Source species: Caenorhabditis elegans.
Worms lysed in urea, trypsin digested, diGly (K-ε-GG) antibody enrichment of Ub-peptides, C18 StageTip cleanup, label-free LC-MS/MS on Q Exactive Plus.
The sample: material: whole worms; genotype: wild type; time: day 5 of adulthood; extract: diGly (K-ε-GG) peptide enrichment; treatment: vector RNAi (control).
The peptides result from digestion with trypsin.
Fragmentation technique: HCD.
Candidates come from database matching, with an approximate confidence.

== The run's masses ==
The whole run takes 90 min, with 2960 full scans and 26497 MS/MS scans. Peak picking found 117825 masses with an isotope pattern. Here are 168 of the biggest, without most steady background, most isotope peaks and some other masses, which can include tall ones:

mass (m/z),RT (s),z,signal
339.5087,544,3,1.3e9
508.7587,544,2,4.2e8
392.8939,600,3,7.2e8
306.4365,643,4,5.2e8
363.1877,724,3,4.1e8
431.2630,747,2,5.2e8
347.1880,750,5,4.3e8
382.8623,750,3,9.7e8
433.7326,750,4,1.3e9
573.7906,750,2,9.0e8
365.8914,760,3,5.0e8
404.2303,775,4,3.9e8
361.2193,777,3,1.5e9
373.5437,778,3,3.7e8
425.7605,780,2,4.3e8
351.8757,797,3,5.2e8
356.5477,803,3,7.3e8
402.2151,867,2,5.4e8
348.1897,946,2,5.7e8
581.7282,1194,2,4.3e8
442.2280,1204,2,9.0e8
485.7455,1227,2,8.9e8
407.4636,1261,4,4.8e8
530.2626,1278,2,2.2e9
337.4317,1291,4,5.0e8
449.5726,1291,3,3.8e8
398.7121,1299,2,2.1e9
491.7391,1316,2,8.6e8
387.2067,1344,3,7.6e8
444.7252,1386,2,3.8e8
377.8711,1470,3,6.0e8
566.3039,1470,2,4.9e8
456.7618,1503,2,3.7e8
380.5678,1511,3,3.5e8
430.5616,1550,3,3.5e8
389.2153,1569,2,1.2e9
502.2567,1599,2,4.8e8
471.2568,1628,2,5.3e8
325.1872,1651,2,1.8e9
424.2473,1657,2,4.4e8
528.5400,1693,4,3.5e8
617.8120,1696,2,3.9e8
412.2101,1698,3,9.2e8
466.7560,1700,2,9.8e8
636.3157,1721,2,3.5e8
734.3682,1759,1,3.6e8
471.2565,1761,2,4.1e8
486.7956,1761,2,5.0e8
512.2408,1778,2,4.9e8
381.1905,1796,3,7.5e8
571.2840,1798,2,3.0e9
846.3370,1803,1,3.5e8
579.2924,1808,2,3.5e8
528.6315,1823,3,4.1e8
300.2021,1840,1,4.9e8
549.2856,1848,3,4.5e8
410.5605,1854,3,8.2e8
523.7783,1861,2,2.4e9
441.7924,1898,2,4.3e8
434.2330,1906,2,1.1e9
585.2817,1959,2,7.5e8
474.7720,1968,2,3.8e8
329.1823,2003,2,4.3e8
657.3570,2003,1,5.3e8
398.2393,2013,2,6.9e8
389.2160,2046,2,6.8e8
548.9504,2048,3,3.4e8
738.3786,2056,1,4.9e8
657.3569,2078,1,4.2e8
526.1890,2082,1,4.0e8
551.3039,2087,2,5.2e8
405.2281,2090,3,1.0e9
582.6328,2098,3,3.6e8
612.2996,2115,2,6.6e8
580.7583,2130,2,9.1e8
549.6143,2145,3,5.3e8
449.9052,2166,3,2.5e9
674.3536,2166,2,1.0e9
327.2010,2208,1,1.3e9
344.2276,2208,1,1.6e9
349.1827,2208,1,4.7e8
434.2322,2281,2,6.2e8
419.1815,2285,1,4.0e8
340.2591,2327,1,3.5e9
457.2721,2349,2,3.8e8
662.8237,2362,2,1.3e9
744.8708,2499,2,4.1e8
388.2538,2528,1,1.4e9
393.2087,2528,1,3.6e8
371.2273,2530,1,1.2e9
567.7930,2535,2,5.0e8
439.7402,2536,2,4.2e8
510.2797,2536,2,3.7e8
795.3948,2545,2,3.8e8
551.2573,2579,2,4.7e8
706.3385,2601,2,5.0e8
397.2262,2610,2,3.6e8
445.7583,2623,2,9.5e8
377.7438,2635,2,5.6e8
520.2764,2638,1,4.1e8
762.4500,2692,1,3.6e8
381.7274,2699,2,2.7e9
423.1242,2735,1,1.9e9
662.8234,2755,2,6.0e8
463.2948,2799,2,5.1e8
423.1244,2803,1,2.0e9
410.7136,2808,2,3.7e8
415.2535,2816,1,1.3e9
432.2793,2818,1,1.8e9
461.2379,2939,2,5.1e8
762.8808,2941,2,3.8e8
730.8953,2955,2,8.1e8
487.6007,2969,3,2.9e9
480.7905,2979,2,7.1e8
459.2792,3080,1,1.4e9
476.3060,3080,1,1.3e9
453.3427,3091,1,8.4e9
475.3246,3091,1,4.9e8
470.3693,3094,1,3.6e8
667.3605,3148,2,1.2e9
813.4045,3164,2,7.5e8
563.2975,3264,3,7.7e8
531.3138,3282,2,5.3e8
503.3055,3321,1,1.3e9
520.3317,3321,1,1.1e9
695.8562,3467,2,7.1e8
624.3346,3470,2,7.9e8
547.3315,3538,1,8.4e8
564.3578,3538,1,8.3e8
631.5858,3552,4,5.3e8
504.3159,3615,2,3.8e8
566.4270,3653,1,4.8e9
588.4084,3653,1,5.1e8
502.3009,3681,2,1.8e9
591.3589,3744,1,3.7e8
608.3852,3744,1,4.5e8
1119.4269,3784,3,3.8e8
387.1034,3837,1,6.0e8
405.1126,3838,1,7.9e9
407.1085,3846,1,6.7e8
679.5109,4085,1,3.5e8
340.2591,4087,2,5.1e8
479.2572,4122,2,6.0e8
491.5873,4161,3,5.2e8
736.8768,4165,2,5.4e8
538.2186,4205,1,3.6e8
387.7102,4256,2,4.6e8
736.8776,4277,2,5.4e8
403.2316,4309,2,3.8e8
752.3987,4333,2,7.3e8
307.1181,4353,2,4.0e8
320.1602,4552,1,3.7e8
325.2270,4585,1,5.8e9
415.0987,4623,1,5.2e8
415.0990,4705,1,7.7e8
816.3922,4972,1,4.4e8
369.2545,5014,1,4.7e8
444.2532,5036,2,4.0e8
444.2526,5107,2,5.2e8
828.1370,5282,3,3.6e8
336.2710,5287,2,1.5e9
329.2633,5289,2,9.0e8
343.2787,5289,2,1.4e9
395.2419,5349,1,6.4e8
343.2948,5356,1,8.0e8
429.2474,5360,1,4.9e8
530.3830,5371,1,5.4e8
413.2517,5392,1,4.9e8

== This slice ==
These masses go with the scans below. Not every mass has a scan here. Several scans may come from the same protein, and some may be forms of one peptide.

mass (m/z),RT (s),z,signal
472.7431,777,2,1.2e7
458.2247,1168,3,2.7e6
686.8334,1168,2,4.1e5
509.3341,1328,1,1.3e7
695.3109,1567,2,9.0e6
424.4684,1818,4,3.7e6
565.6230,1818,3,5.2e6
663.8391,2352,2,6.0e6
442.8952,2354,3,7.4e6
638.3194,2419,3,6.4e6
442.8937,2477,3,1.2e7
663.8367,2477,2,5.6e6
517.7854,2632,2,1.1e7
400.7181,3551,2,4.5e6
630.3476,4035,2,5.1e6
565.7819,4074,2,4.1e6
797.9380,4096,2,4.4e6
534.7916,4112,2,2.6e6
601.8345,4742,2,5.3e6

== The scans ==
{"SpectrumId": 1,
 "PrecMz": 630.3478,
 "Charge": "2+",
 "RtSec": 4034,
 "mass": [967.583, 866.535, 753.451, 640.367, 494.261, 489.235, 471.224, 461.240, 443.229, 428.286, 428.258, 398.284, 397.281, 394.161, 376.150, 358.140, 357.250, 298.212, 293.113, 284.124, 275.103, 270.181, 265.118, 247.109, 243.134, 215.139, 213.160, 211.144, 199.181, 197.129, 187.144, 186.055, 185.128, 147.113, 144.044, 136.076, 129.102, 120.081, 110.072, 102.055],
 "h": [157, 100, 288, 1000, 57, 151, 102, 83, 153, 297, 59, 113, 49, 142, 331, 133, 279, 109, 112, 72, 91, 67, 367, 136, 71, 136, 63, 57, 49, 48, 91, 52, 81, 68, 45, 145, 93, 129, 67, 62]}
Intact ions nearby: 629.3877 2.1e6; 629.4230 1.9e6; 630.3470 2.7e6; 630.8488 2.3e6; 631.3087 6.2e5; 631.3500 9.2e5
Interpreted peaks:
* 147.113 = y1 +K
* 357.250 = y3 +PI
* 428.286 = y4 +A
* 640.367 = y6 +PD
* 753.451 = y7 +I
* 866.535 = y8 +L
* 967.583 = y9 +T
* 293.113 = b2 +EY
* 394.161 = b3 +T
* 129.102 = y1-H2O
* 275.103 = b2-H2O
* 376.150 = b3-H2O
* 489.235 = b4-H2O
* 102.055 = a1
* 265.118 = a2
* 187.144 = TL-CO internal
* 197.129 = TL-H2O internal
* 211.144 = IP internal
* 215.139 = TL internal
* 284.124 = PDA internal
* 494.261 = PDAPI internal
* 136.076 = imm. Y
Candidates:
  EYTLIPDAPIK, probability 0.99
From: Calponin-homology (CH) domain-containing protein (fln-1, U4PBJ9)

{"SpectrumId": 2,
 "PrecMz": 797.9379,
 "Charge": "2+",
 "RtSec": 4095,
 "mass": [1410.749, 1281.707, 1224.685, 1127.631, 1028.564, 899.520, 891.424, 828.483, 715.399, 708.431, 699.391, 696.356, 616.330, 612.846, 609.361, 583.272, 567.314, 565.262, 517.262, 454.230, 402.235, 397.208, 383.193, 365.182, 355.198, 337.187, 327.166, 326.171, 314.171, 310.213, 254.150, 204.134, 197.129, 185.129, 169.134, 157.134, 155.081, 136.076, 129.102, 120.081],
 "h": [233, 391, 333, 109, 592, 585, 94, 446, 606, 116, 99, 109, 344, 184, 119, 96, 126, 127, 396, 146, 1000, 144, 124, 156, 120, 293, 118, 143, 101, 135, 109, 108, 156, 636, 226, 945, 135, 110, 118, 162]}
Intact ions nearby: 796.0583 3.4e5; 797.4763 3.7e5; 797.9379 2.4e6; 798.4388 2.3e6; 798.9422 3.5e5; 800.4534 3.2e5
Interpreted peaks:
* 204.134 = y2 +GK
* 402.235 = y4 +PT
* 517.262 = y5 +D
* 616.330 = y6 +V
* 715.399 = y7 +V
* 828.483 = y8 +I
* 899.520 = y9 +A
* 1028.564 = y10 +E
* 1127.631 = y11 +V
* 1224.685 = y12 +P
* 612.846 = y12++
* 1281.707 = y13 +G
* 1410.749 = y14 +E
* 185.129 = b2 +AI
* 314.171 = b3 +E
* 567.314 = b6 +GPV
* 696.356 = b7 +E
* 129.102 = y1-H2O
* 157.134 = a2
* 155.081 = GP internal
* 169.134 = PV-CO internal
* 197.129 = PV internal
* 254.150 = GPV internal
* 326.171 = PVE internal
* 383.193 = EGPV internal
* 397.208 = IEGP internal
* 609.361 = PVEAIV internal
Candidates:
  AIEGPVEAIVVDPTGK, probability 0.99
From: Calponin-homology (CH) domain-containing protein (fln-1, U4PBJ9)

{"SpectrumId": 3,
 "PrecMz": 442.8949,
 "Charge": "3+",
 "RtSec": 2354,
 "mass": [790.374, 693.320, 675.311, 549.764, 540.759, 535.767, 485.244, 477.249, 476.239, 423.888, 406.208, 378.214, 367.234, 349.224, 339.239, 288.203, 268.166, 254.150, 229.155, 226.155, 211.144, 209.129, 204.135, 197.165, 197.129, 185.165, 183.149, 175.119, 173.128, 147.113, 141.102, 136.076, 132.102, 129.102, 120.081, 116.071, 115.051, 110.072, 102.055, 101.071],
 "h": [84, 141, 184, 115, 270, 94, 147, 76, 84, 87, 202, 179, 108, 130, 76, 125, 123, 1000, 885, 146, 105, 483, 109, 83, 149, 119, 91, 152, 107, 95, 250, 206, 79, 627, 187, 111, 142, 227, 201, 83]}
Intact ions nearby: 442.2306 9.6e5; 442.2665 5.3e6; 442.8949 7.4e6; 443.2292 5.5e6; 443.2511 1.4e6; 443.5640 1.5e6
Interpreted peaks:
* 132.102 = y1 +L
* 229.155 = y2 +P
* 406.208 = b2 +K[+114.0429]Y
* 485.244 = b7++
* 549.764 = b8++ +E
* 211.144 = y2-H2O
* 693.320 = y6-H2O
* 476.239 = b7-H2O++
* 540.759 = b8-H2O++
* 378.214 = a2
* 477.249 = PIHE internal
* 102.055 = imm. E
* 110.072 = imm. H
* 136.076 = imm. Y
Candidates:
  K[+114.0429]YPIHESEPL, probability 0.75
From: Uncharacterized protein F54D1.6 (F54D1.6, Q20762), if the peptide is right

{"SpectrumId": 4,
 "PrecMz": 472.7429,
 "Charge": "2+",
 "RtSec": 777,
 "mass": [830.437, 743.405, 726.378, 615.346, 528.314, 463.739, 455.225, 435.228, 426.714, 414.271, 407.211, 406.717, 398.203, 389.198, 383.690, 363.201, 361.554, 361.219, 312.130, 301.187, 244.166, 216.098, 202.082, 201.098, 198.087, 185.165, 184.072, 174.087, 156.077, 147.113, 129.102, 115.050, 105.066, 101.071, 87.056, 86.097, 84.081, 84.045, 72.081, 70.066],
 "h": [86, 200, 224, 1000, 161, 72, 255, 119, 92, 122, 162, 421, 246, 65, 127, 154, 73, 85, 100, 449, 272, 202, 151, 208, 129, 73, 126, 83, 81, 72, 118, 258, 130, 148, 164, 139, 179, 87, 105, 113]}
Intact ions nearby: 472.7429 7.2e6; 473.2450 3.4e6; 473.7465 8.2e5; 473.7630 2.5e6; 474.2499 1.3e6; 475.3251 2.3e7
Interpreted peaks:
* 147.113 = y1 +K
* 244.166 = y2 +P
* 301.187 = y3 +G
* 414.271 = y4 +L
* 528.314 = y5 +N
* 615.346 = y6 +S
* 743.405 = y7 +Q
* 830.437 = y8 +S
* 115.050 = b2 +GG
* 202.082 = b3 +S
* 129.102 = y1-H2O
* 726.378 = y7-NH3
* 363.201 = y7-H2O++
* 406.717 = y8-H2O++
* 407.211 = y8-NH3++
* 435.228 = y9-H2O++
* 184.072 = b3-H2O
* 312.130 = b4-H2O
* 87.056 = a2
* 174.087 = a3
* 463.739 = precursor-H2O++
* 198.087 = SQ-H2O internal
* 216.098 = SQ internal
* 70.066 = imm. P
* 84.045 = imm. Q-NH3
* 84.081 = imm. K-NH3
* 86.097 = imm. L/I
* 101.071 = imm. Q
Candidates:
  GGSQSNLGPK, probability 0.99
From: GEX Interacting protein (gei-15, G4SI07)

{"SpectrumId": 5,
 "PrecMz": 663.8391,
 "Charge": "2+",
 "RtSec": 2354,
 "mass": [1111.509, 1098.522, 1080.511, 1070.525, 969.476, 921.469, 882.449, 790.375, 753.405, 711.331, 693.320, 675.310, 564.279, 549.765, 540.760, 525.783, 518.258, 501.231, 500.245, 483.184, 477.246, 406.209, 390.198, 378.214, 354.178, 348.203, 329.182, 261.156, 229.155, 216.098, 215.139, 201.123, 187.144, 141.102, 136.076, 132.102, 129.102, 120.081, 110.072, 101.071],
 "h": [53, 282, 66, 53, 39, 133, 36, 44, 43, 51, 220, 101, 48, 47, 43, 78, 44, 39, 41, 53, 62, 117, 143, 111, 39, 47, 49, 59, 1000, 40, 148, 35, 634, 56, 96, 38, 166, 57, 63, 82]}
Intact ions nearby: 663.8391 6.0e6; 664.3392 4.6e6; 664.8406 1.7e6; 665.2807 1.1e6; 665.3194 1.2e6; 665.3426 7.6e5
Interpreted peaks:
* 132.102 = y1 +L
* 229.155 = y2 +P
* 711.331 = y6
* 921.469 = y8 +PI
* 406.209 = b2 +K[+114.0429]Y
* 753.405 = b5 +PIH
* 882.449 = b6 +E
* 969.476 = b7 +S
* 1098.522 = b8 +E
* 549.765 = b8++
* 693.320 = y6-H2O
* 1080.511 = b8-H2O
* 540.760 = b8-H2O++
* 378.214 = a2
* 1070.525 = a8
* 348.203 = PIH internal
* 477.246 = PIHE internal
* 483.184 = HESE internal
* 564.279 = PIHES internal
* 110.072 = imm. H
* 136.076 = imm. Y
Candidates:
  K[+114.0429]YPIHESEPL, probability 0.99
From: Uncharacterized protein F54D1.6 (F54D1.6, Q20762)

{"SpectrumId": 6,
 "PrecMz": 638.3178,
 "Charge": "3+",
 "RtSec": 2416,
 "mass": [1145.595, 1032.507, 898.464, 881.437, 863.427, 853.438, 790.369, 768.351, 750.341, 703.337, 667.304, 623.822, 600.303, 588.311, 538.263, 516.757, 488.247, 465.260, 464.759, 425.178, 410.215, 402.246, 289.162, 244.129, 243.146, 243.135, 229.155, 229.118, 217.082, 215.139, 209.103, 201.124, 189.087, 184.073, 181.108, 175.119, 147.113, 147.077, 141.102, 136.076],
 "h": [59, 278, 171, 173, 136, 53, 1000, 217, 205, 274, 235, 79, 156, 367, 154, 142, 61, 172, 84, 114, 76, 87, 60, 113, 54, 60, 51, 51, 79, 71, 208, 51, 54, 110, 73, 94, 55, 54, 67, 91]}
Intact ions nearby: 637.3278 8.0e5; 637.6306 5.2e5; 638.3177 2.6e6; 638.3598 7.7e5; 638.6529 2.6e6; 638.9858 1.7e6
Interpreted peaks:
* 175.119 = y1 +R
* 289.162 = y2 +N
* 402.246 = y3 +L
* 588.311 = y5 +GE
* 703.337 = y6 +D
* 790.369 = y7 +S
* 1032.507 = y8 +K[+114.0429]
* 516.757 = y8++
* 1145.595 = y9 +L
* 623.822 = y10++ +T
* 209.103 = b2 +HA
* 425.178 = b4 +SE
* 538.263 = b5 +I
* 667.304 = b6 +E
* 768.351 = b7 +T
* 881.437 = b8 +L
* 750.341 = b7-H2O
* 863.427 = b8-H2O
* 181.108 = a2
* 853.438 = a8
* 189.087 = SE-CO internal
* 215.139 = TL internal
* 217.082 = SE internal
* 243.135 = EI internal
Candidates:
  HASEIETLK[+114.0429]SDGELNR, probability 0.99
From: Amino acid transporter (aat-9, Q9NA91)

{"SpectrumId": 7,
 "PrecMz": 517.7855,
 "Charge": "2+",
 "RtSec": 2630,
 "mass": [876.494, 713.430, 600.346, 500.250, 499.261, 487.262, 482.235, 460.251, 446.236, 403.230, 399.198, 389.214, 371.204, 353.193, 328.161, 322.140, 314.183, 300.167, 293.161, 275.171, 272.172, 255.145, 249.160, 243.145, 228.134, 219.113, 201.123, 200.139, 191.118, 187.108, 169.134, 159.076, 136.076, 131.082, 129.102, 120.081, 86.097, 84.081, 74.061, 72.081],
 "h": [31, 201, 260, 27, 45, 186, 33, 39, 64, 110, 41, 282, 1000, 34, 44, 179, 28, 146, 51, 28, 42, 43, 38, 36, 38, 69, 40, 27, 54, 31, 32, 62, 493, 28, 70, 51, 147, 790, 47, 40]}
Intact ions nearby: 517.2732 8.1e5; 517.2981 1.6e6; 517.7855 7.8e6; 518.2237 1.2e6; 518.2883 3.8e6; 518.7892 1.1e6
Interpreted peaks:
* 272.172 = y2 +PR
* 487.262 = y4 +TN
* 600.346 = y5 +I
* 713.430 = y6 +L
* 876.494 = y7 +Y
* 159.076 = b2 +TG
* 322.140 = b3 +Y
* 255.145 = y2-NH3
* 74.061 = a1
* 131.082 = a2
* 86.097 = imm. L/I
* 136.076 = imm. Y
Candidates:
  TGYLITNPR, probability 0.99
From: GEX Interacting protein (gei-15, G4SI07)

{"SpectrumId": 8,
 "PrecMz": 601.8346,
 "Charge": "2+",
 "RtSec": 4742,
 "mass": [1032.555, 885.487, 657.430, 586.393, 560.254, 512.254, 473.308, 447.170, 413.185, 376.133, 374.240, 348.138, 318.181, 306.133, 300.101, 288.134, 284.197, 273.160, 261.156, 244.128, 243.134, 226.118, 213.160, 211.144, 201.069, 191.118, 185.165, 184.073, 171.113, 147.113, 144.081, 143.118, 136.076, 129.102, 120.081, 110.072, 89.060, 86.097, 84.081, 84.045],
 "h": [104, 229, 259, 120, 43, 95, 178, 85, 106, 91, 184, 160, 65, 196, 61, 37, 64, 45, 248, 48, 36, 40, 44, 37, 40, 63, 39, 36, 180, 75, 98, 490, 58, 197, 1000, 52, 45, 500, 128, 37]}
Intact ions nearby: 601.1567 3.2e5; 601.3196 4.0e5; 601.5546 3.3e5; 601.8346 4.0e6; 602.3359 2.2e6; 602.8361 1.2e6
Interpreted peaks:
* 147.113 = y1 +K
* 261.156 = y2 +N
* 374.240 = y3 +I
* 473.308 = y4 +V
* 586.393 = y5 +I
* 657.430 = y6 +A
* 885.487 = y7 +C[+125.0477]
* 1032.555 = y8 +F
* 171.113 = b2 +GL
* 318.181 = b3 +F
* 129.102 = y1-H2O
* 244.128 = y2-NH3
* 143.118 = a2
* 185.165 = IV-CO internal
* 213.160 = IV internal
* 284.197 = AIV internal
* 300.101 = C[+125.0477]A internal
* 348.138 = FC[+125.0477]-CO internal
* 376.133 = FC[+125.0477] internal
* 413.185 = C[+125.0477]AI internal
* 447.170 = FC[+125.0477]A internal
* 512.254 = C[+125.0477]AIV internal
* 560.254 = LFC[+125.0477]A internal
* 84.081 = imm. K-NH3
* 86.097 = imm. L/I
* 120.081 = imm. F
Candidates:
  GLFC[+125.0477]AIVINK, probability 0.99
From: Probable ornithine aminotransferase, mitochondrial (oatr-1, Q18040)

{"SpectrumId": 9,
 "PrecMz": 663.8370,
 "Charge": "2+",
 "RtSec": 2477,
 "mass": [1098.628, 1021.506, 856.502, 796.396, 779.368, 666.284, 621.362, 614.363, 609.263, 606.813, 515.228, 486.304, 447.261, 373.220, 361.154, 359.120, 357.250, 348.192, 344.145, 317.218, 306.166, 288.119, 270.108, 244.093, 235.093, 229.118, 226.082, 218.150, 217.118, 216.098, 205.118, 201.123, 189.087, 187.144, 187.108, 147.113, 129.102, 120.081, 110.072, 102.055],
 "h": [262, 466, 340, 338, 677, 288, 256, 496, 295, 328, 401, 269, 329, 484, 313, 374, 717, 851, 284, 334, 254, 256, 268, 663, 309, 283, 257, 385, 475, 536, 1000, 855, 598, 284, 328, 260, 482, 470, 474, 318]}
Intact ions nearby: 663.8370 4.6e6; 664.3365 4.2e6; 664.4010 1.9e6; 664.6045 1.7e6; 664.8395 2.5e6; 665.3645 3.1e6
Interpreted peaks:
* 205.118 = y2 +SV
* 306.166 = y3 +T
* 606.813 = y10++
* 244.093 = b2 +NE
* 359.120 = b3 +D
* 609.263 = b5 +LH
* 666.284 = b6 +G
* 779.368 = b7 +L
* 1021.506 = b8 +K[+114.0429]
* 187.108 = y2-H2O
* 226.082 = b2-H2O
* 216.098 = a2
* 102.055 = imm. E
* 110.072 = imm. H
Candidates:
  NEDLHGLK[+114.0429]TSV, probability 0.99
From: Uncharacterized protein F54D1.6 (F54D1.6, Q20762)

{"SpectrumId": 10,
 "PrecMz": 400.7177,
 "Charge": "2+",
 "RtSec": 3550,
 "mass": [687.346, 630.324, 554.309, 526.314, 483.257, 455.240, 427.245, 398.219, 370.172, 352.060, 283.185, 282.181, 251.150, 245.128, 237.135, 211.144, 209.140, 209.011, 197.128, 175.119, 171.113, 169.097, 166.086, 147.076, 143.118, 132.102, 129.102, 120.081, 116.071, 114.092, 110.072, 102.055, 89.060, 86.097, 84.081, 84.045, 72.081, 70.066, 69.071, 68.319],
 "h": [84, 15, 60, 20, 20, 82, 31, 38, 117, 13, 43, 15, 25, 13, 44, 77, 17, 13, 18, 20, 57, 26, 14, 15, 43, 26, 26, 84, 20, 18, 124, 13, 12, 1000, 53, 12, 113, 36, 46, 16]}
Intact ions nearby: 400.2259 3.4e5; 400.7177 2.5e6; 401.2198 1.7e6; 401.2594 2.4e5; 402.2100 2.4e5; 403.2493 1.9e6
Interpreted peaks:
* 370.172 = y3 +HVD
* 483.257 = y4 +I
* 630.324 = y5 +F
* 687.346 = y6 +G
* 171.113 = b2 +IG
* 143.118 = a2
* 209.140 = HV-CO internal
* 237.135 = HV internal
* 251.150 = IH internal
* 398.219 = FIH internal
* 455.240 = GFIH internal
* 72.081 = imm. V
* 86.097 = imm. L/I
* 110.072 = imm. H
* 120.081 = imm. F
Candidates:
  IGFIHVD, probability 0.60
From: Calponin-homology (CH) domain-containing protein (fln-1, U4PBJ9), if the peptide is right

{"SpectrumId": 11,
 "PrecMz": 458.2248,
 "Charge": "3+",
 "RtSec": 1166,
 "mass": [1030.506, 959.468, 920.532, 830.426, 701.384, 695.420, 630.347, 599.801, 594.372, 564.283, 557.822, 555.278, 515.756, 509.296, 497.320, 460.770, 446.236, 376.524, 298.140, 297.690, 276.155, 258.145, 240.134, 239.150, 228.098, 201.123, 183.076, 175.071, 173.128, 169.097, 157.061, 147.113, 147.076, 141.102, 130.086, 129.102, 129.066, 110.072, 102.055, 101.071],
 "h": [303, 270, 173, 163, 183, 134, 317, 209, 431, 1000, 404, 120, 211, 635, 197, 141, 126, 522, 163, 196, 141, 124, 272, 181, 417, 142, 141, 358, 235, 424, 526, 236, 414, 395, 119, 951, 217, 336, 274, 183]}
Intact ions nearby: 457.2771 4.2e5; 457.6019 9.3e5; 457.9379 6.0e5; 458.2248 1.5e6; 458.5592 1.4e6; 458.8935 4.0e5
Interpreted peaks:
* 147.113 = y1 +K
* 276.155 = y2 +E
* 630.347 = y5 +PKE
* 701.384 = y6 +A
* 830.426 = y7 +E
* 959.468 = y8 +E
* 1030.506 = y9 +A
* 515.756 = y9++
* 564.283 = y10++ +P
* 376.524 = y10+++
* 599.801 = y11++ +A
* 175.071 = b2 +SS
* 129.102 = y1-H2O
* 130.086 = y1-NH3
* 258.145 = y2-H2O
* 555.278 = y10-H2O++
* 157.061 = b2-H2O
* 228.098 = b3-H2O
* 147.076 = a2
* 141.102 = AP-CO internal
* 169.097 = AP internal
* 240.134 = APA internal
* 298.140 = PAE internal
* 102.055 = imm. E
Candidates:
  SSAPAEEAPKEEK, probability 0.99
From: Pharyngeal MARGginal cell marker (marg-1, H2KZY6)

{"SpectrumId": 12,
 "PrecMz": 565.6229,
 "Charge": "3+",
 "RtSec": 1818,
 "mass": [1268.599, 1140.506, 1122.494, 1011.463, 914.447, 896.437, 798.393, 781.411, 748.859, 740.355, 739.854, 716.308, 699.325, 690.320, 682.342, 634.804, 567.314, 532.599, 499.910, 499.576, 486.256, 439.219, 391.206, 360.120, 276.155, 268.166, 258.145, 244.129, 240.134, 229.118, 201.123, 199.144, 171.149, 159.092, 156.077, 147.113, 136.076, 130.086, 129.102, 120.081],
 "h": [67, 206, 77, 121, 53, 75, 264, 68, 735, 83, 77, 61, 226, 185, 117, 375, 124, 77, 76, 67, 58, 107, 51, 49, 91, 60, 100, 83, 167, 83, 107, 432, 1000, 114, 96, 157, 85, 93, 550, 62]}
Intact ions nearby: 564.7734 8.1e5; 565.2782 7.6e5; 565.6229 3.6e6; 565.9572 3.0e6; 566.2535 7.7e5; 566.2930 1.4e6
Interpreted peaks:
* 147.113 = y1 +K
* 276.155 = y2 +E
* 439.219 = y3 +Y
* 567.314 = y4 +K
* 682.342 = y5 +D
* 781.411 = y6 +V
* 391.206 = y6++
* 896.437 = y7 +D
* 1011.463 = y8 +D
* 1140.506 = y9 +E
* 1268.599 = y10 +K
* 634.804 = y10++
* 699.325 = y11++ +E
* 748.859 = y12++ +V
* 499.576 = y12+++
* 798.393 = y13++ +V
* 532.599 = y13+++
* 199.144 = b2 +VV
* 914.447 = b8
* 129.102 = y1-H2O
* 130.086 = y1-NH3
* 258.145 = y2-H2O
* 1122.494 = y9-H2O
* 690.320 = y11-H2O++
* 739.854 = y12-H2O++
* 171.149 = a2
* 201.123 = VE-CO internal
* 229.118 = VE internal
* 244.129 = DK internal
* 486.256 = VEKE internal
* 136.076 = imm. Y
* 499.910 = y12+++ 13C
* 740.355 = y12-H2O++ 13C
Candidates:
  VVVEKEDDVDKYEK, probability 0.99
From: Calponin-homology (CH) domain-containing protein (fln-1, U4PBJ9)

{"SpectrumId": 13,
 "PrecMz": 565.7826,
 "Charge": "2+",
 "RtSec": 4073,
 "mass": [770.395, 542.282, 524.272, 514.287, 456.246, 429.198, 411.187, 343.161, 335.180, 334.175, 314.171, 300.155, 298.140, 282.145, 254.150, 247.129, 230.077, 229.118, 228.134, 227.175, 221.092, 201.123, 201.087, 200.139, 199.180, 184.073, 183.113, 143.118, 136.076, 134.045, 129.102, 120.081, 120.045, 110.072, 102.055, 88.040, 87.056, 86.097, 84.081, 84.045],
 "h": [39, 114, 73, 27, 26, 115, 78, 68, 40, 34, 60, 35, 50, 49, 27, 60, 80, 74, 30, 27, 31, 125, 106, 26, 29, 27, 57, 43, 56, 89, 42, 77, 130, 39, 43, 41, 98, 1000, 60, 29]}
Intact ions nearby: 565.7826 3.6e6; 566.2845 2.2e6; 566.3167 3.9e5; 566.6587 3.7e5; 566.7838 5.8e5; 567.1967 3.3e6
Interpreted peaks:
* 134.045 = y1 +D
* 247.129 = y2 +L
* 229.118 = b2 +EV
* 300.155 = b3 +A
* 429.198 = b4 +E
* 542.282 = b5 +I
* 770.395 = b7 +ID
* 343.161 = y3-H2O
* 282.145 = b3-H2O
* 411.187 = b4-H2O
* 524.272 = b5-H2O
* 102.055 = a1
* 201.123 = a2
* 514.287 = a5
* 199.180 = II-CO internal
* 200.139 = NL-CO internal
* 201.087 = AE internal
* 227.175 = II internal
* 228.134 = NL internal
* 230.077 = DN internal
* 314.171 = AEI internal
* 456.246 = IIDN internal
* 84.045 = imm. E-H2O
* 86.097 = imm. L/I
* 87.056 = imm. N
* 88.040 = imm. D
Candidates:
  EVAEIIDNLD, probability 0.99
From: Calponin-homology (CH) domain-containing protein (fln-1, U4PBJ9)

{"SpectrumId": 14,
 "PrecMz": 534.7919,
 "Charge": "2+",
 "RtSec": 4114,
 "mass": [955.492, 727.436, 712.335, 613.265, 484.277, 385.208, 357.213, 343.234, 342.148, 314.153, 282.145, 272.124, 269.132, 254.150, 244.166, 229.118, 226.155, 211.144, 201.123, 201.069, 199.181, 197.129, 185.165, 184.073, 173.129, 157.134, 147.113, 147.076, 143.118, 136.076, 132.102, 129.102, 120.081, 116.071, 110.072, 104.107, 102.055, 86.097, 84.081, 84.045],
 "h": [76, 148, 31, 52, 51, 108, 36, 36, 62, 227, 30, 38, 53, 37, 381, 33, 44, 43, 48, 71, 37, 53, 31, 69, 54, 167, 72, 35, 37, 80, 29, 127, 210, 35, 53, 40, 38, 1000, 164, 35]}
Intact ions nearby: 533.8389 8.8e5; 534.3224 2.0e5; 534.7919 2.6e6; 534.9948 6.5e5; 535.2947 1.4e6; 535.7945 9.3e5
Interpreted peaks:
* 147.113 = y1 +K
* 244.166 = y2 +P
* 343.234 = y3 +V
* 727.436 = y7
* 955.492 = y8 +C[+125.0477]
* 342.148 = b2 +LC[+125.0477]
* 613.265 = b5 +GVD
* 129.102 = y1-H2O
* 226.155 = y2-H2O
* 314.153 = a2
* 197.129 = VP internal
* 201.123 = DL-CO internal
* 229.118 = DL internal
* 272.124 = GVD internal
* 385.208 = GVDL internal
* 84.081 = imm. K-NH3
* 86.097 = imm. L/I
Candidates:
  LC[+125.0477]GVDLVPK, probability 0.99
From: Calponin-homology (CH) domain-containing protein (fln-1, U4PBJ9)

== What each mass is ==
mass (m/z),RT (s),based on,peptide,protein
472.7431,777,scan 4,GGSQSNLGPK,gei-15
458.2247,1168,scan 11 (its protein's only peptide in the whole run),SSAPAEEAPKEEK,marg-1 (rests on one peptide)
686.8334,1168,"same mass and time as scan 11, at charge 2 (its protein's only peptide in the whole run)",SSAPAEEAPKEEK,marg-1 (rests on one peptide)
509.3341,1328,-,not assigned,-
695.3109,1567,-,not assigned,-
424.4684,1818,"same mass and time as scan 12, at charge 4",VVVEKEDDVDKYEK,fln-1
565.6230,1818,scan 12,VVVEKEDDVDKYEK,fln-1
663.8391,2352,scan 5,K[+114.0429]YPIHESEPL,F54D1.6
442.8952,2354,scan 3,K[+114.0429]YPIHESEPL (uncertain),"F54D1.6, if the peptide is right"
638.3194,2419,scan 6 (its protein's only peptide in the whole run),HASEIETLK[+114.0429]SDGELNR,aat-9 (rests on one peptide)
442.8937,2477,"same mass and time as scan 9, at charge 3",NEDLHGLK[+114.0429]TSV,F54D1.6
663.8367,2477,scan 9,NEDLHGLK[+114.0429]TSV,F54D1.6
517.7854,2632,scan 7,TGYLITNPR,gei-15
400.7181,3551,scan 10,IGFIHVD (uncertain),"fln-1, if the peptide is right"
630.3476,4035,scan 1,EYTLIPDAPIK,fln-1
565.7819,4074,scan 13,EVAEIIDNLD,fln-1
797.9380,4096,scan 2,AIEGPVEAIVVDPTGK,fln-1
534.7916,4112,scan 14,LC[+125.0477]GVDLVPK,fln-1
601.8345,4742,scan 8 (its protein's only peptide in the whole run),GLFC[+125.0477]AIVINK,oatr-1 (rests on one peptide)

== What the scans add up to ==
- Scans 1, 2, 12, 13 and 14: 5 peptides of Calponin-homology (CH) domain-containing protein (fln-1, U4PBJ9). These scans cover residues 382-397, 671-679, 703-713, 1337-1350 and 1431-1440 of its 2259 residues. Scan 10 may belong here too.
- Scans 4 and 7: 2 peptides of GEX Interacting protein (gei-15, G4SI07). These scans cover residues 237-246 and 268-276 of its 409 residues.
- Scans 5 and 9: 2 peptides of Uncharacterized protein F54D1.6 (F54D1.6, Q20762). These scans cover residues 1376-1385 and 1413-1423 of its 1423 residues. Scan 3 may belong here too.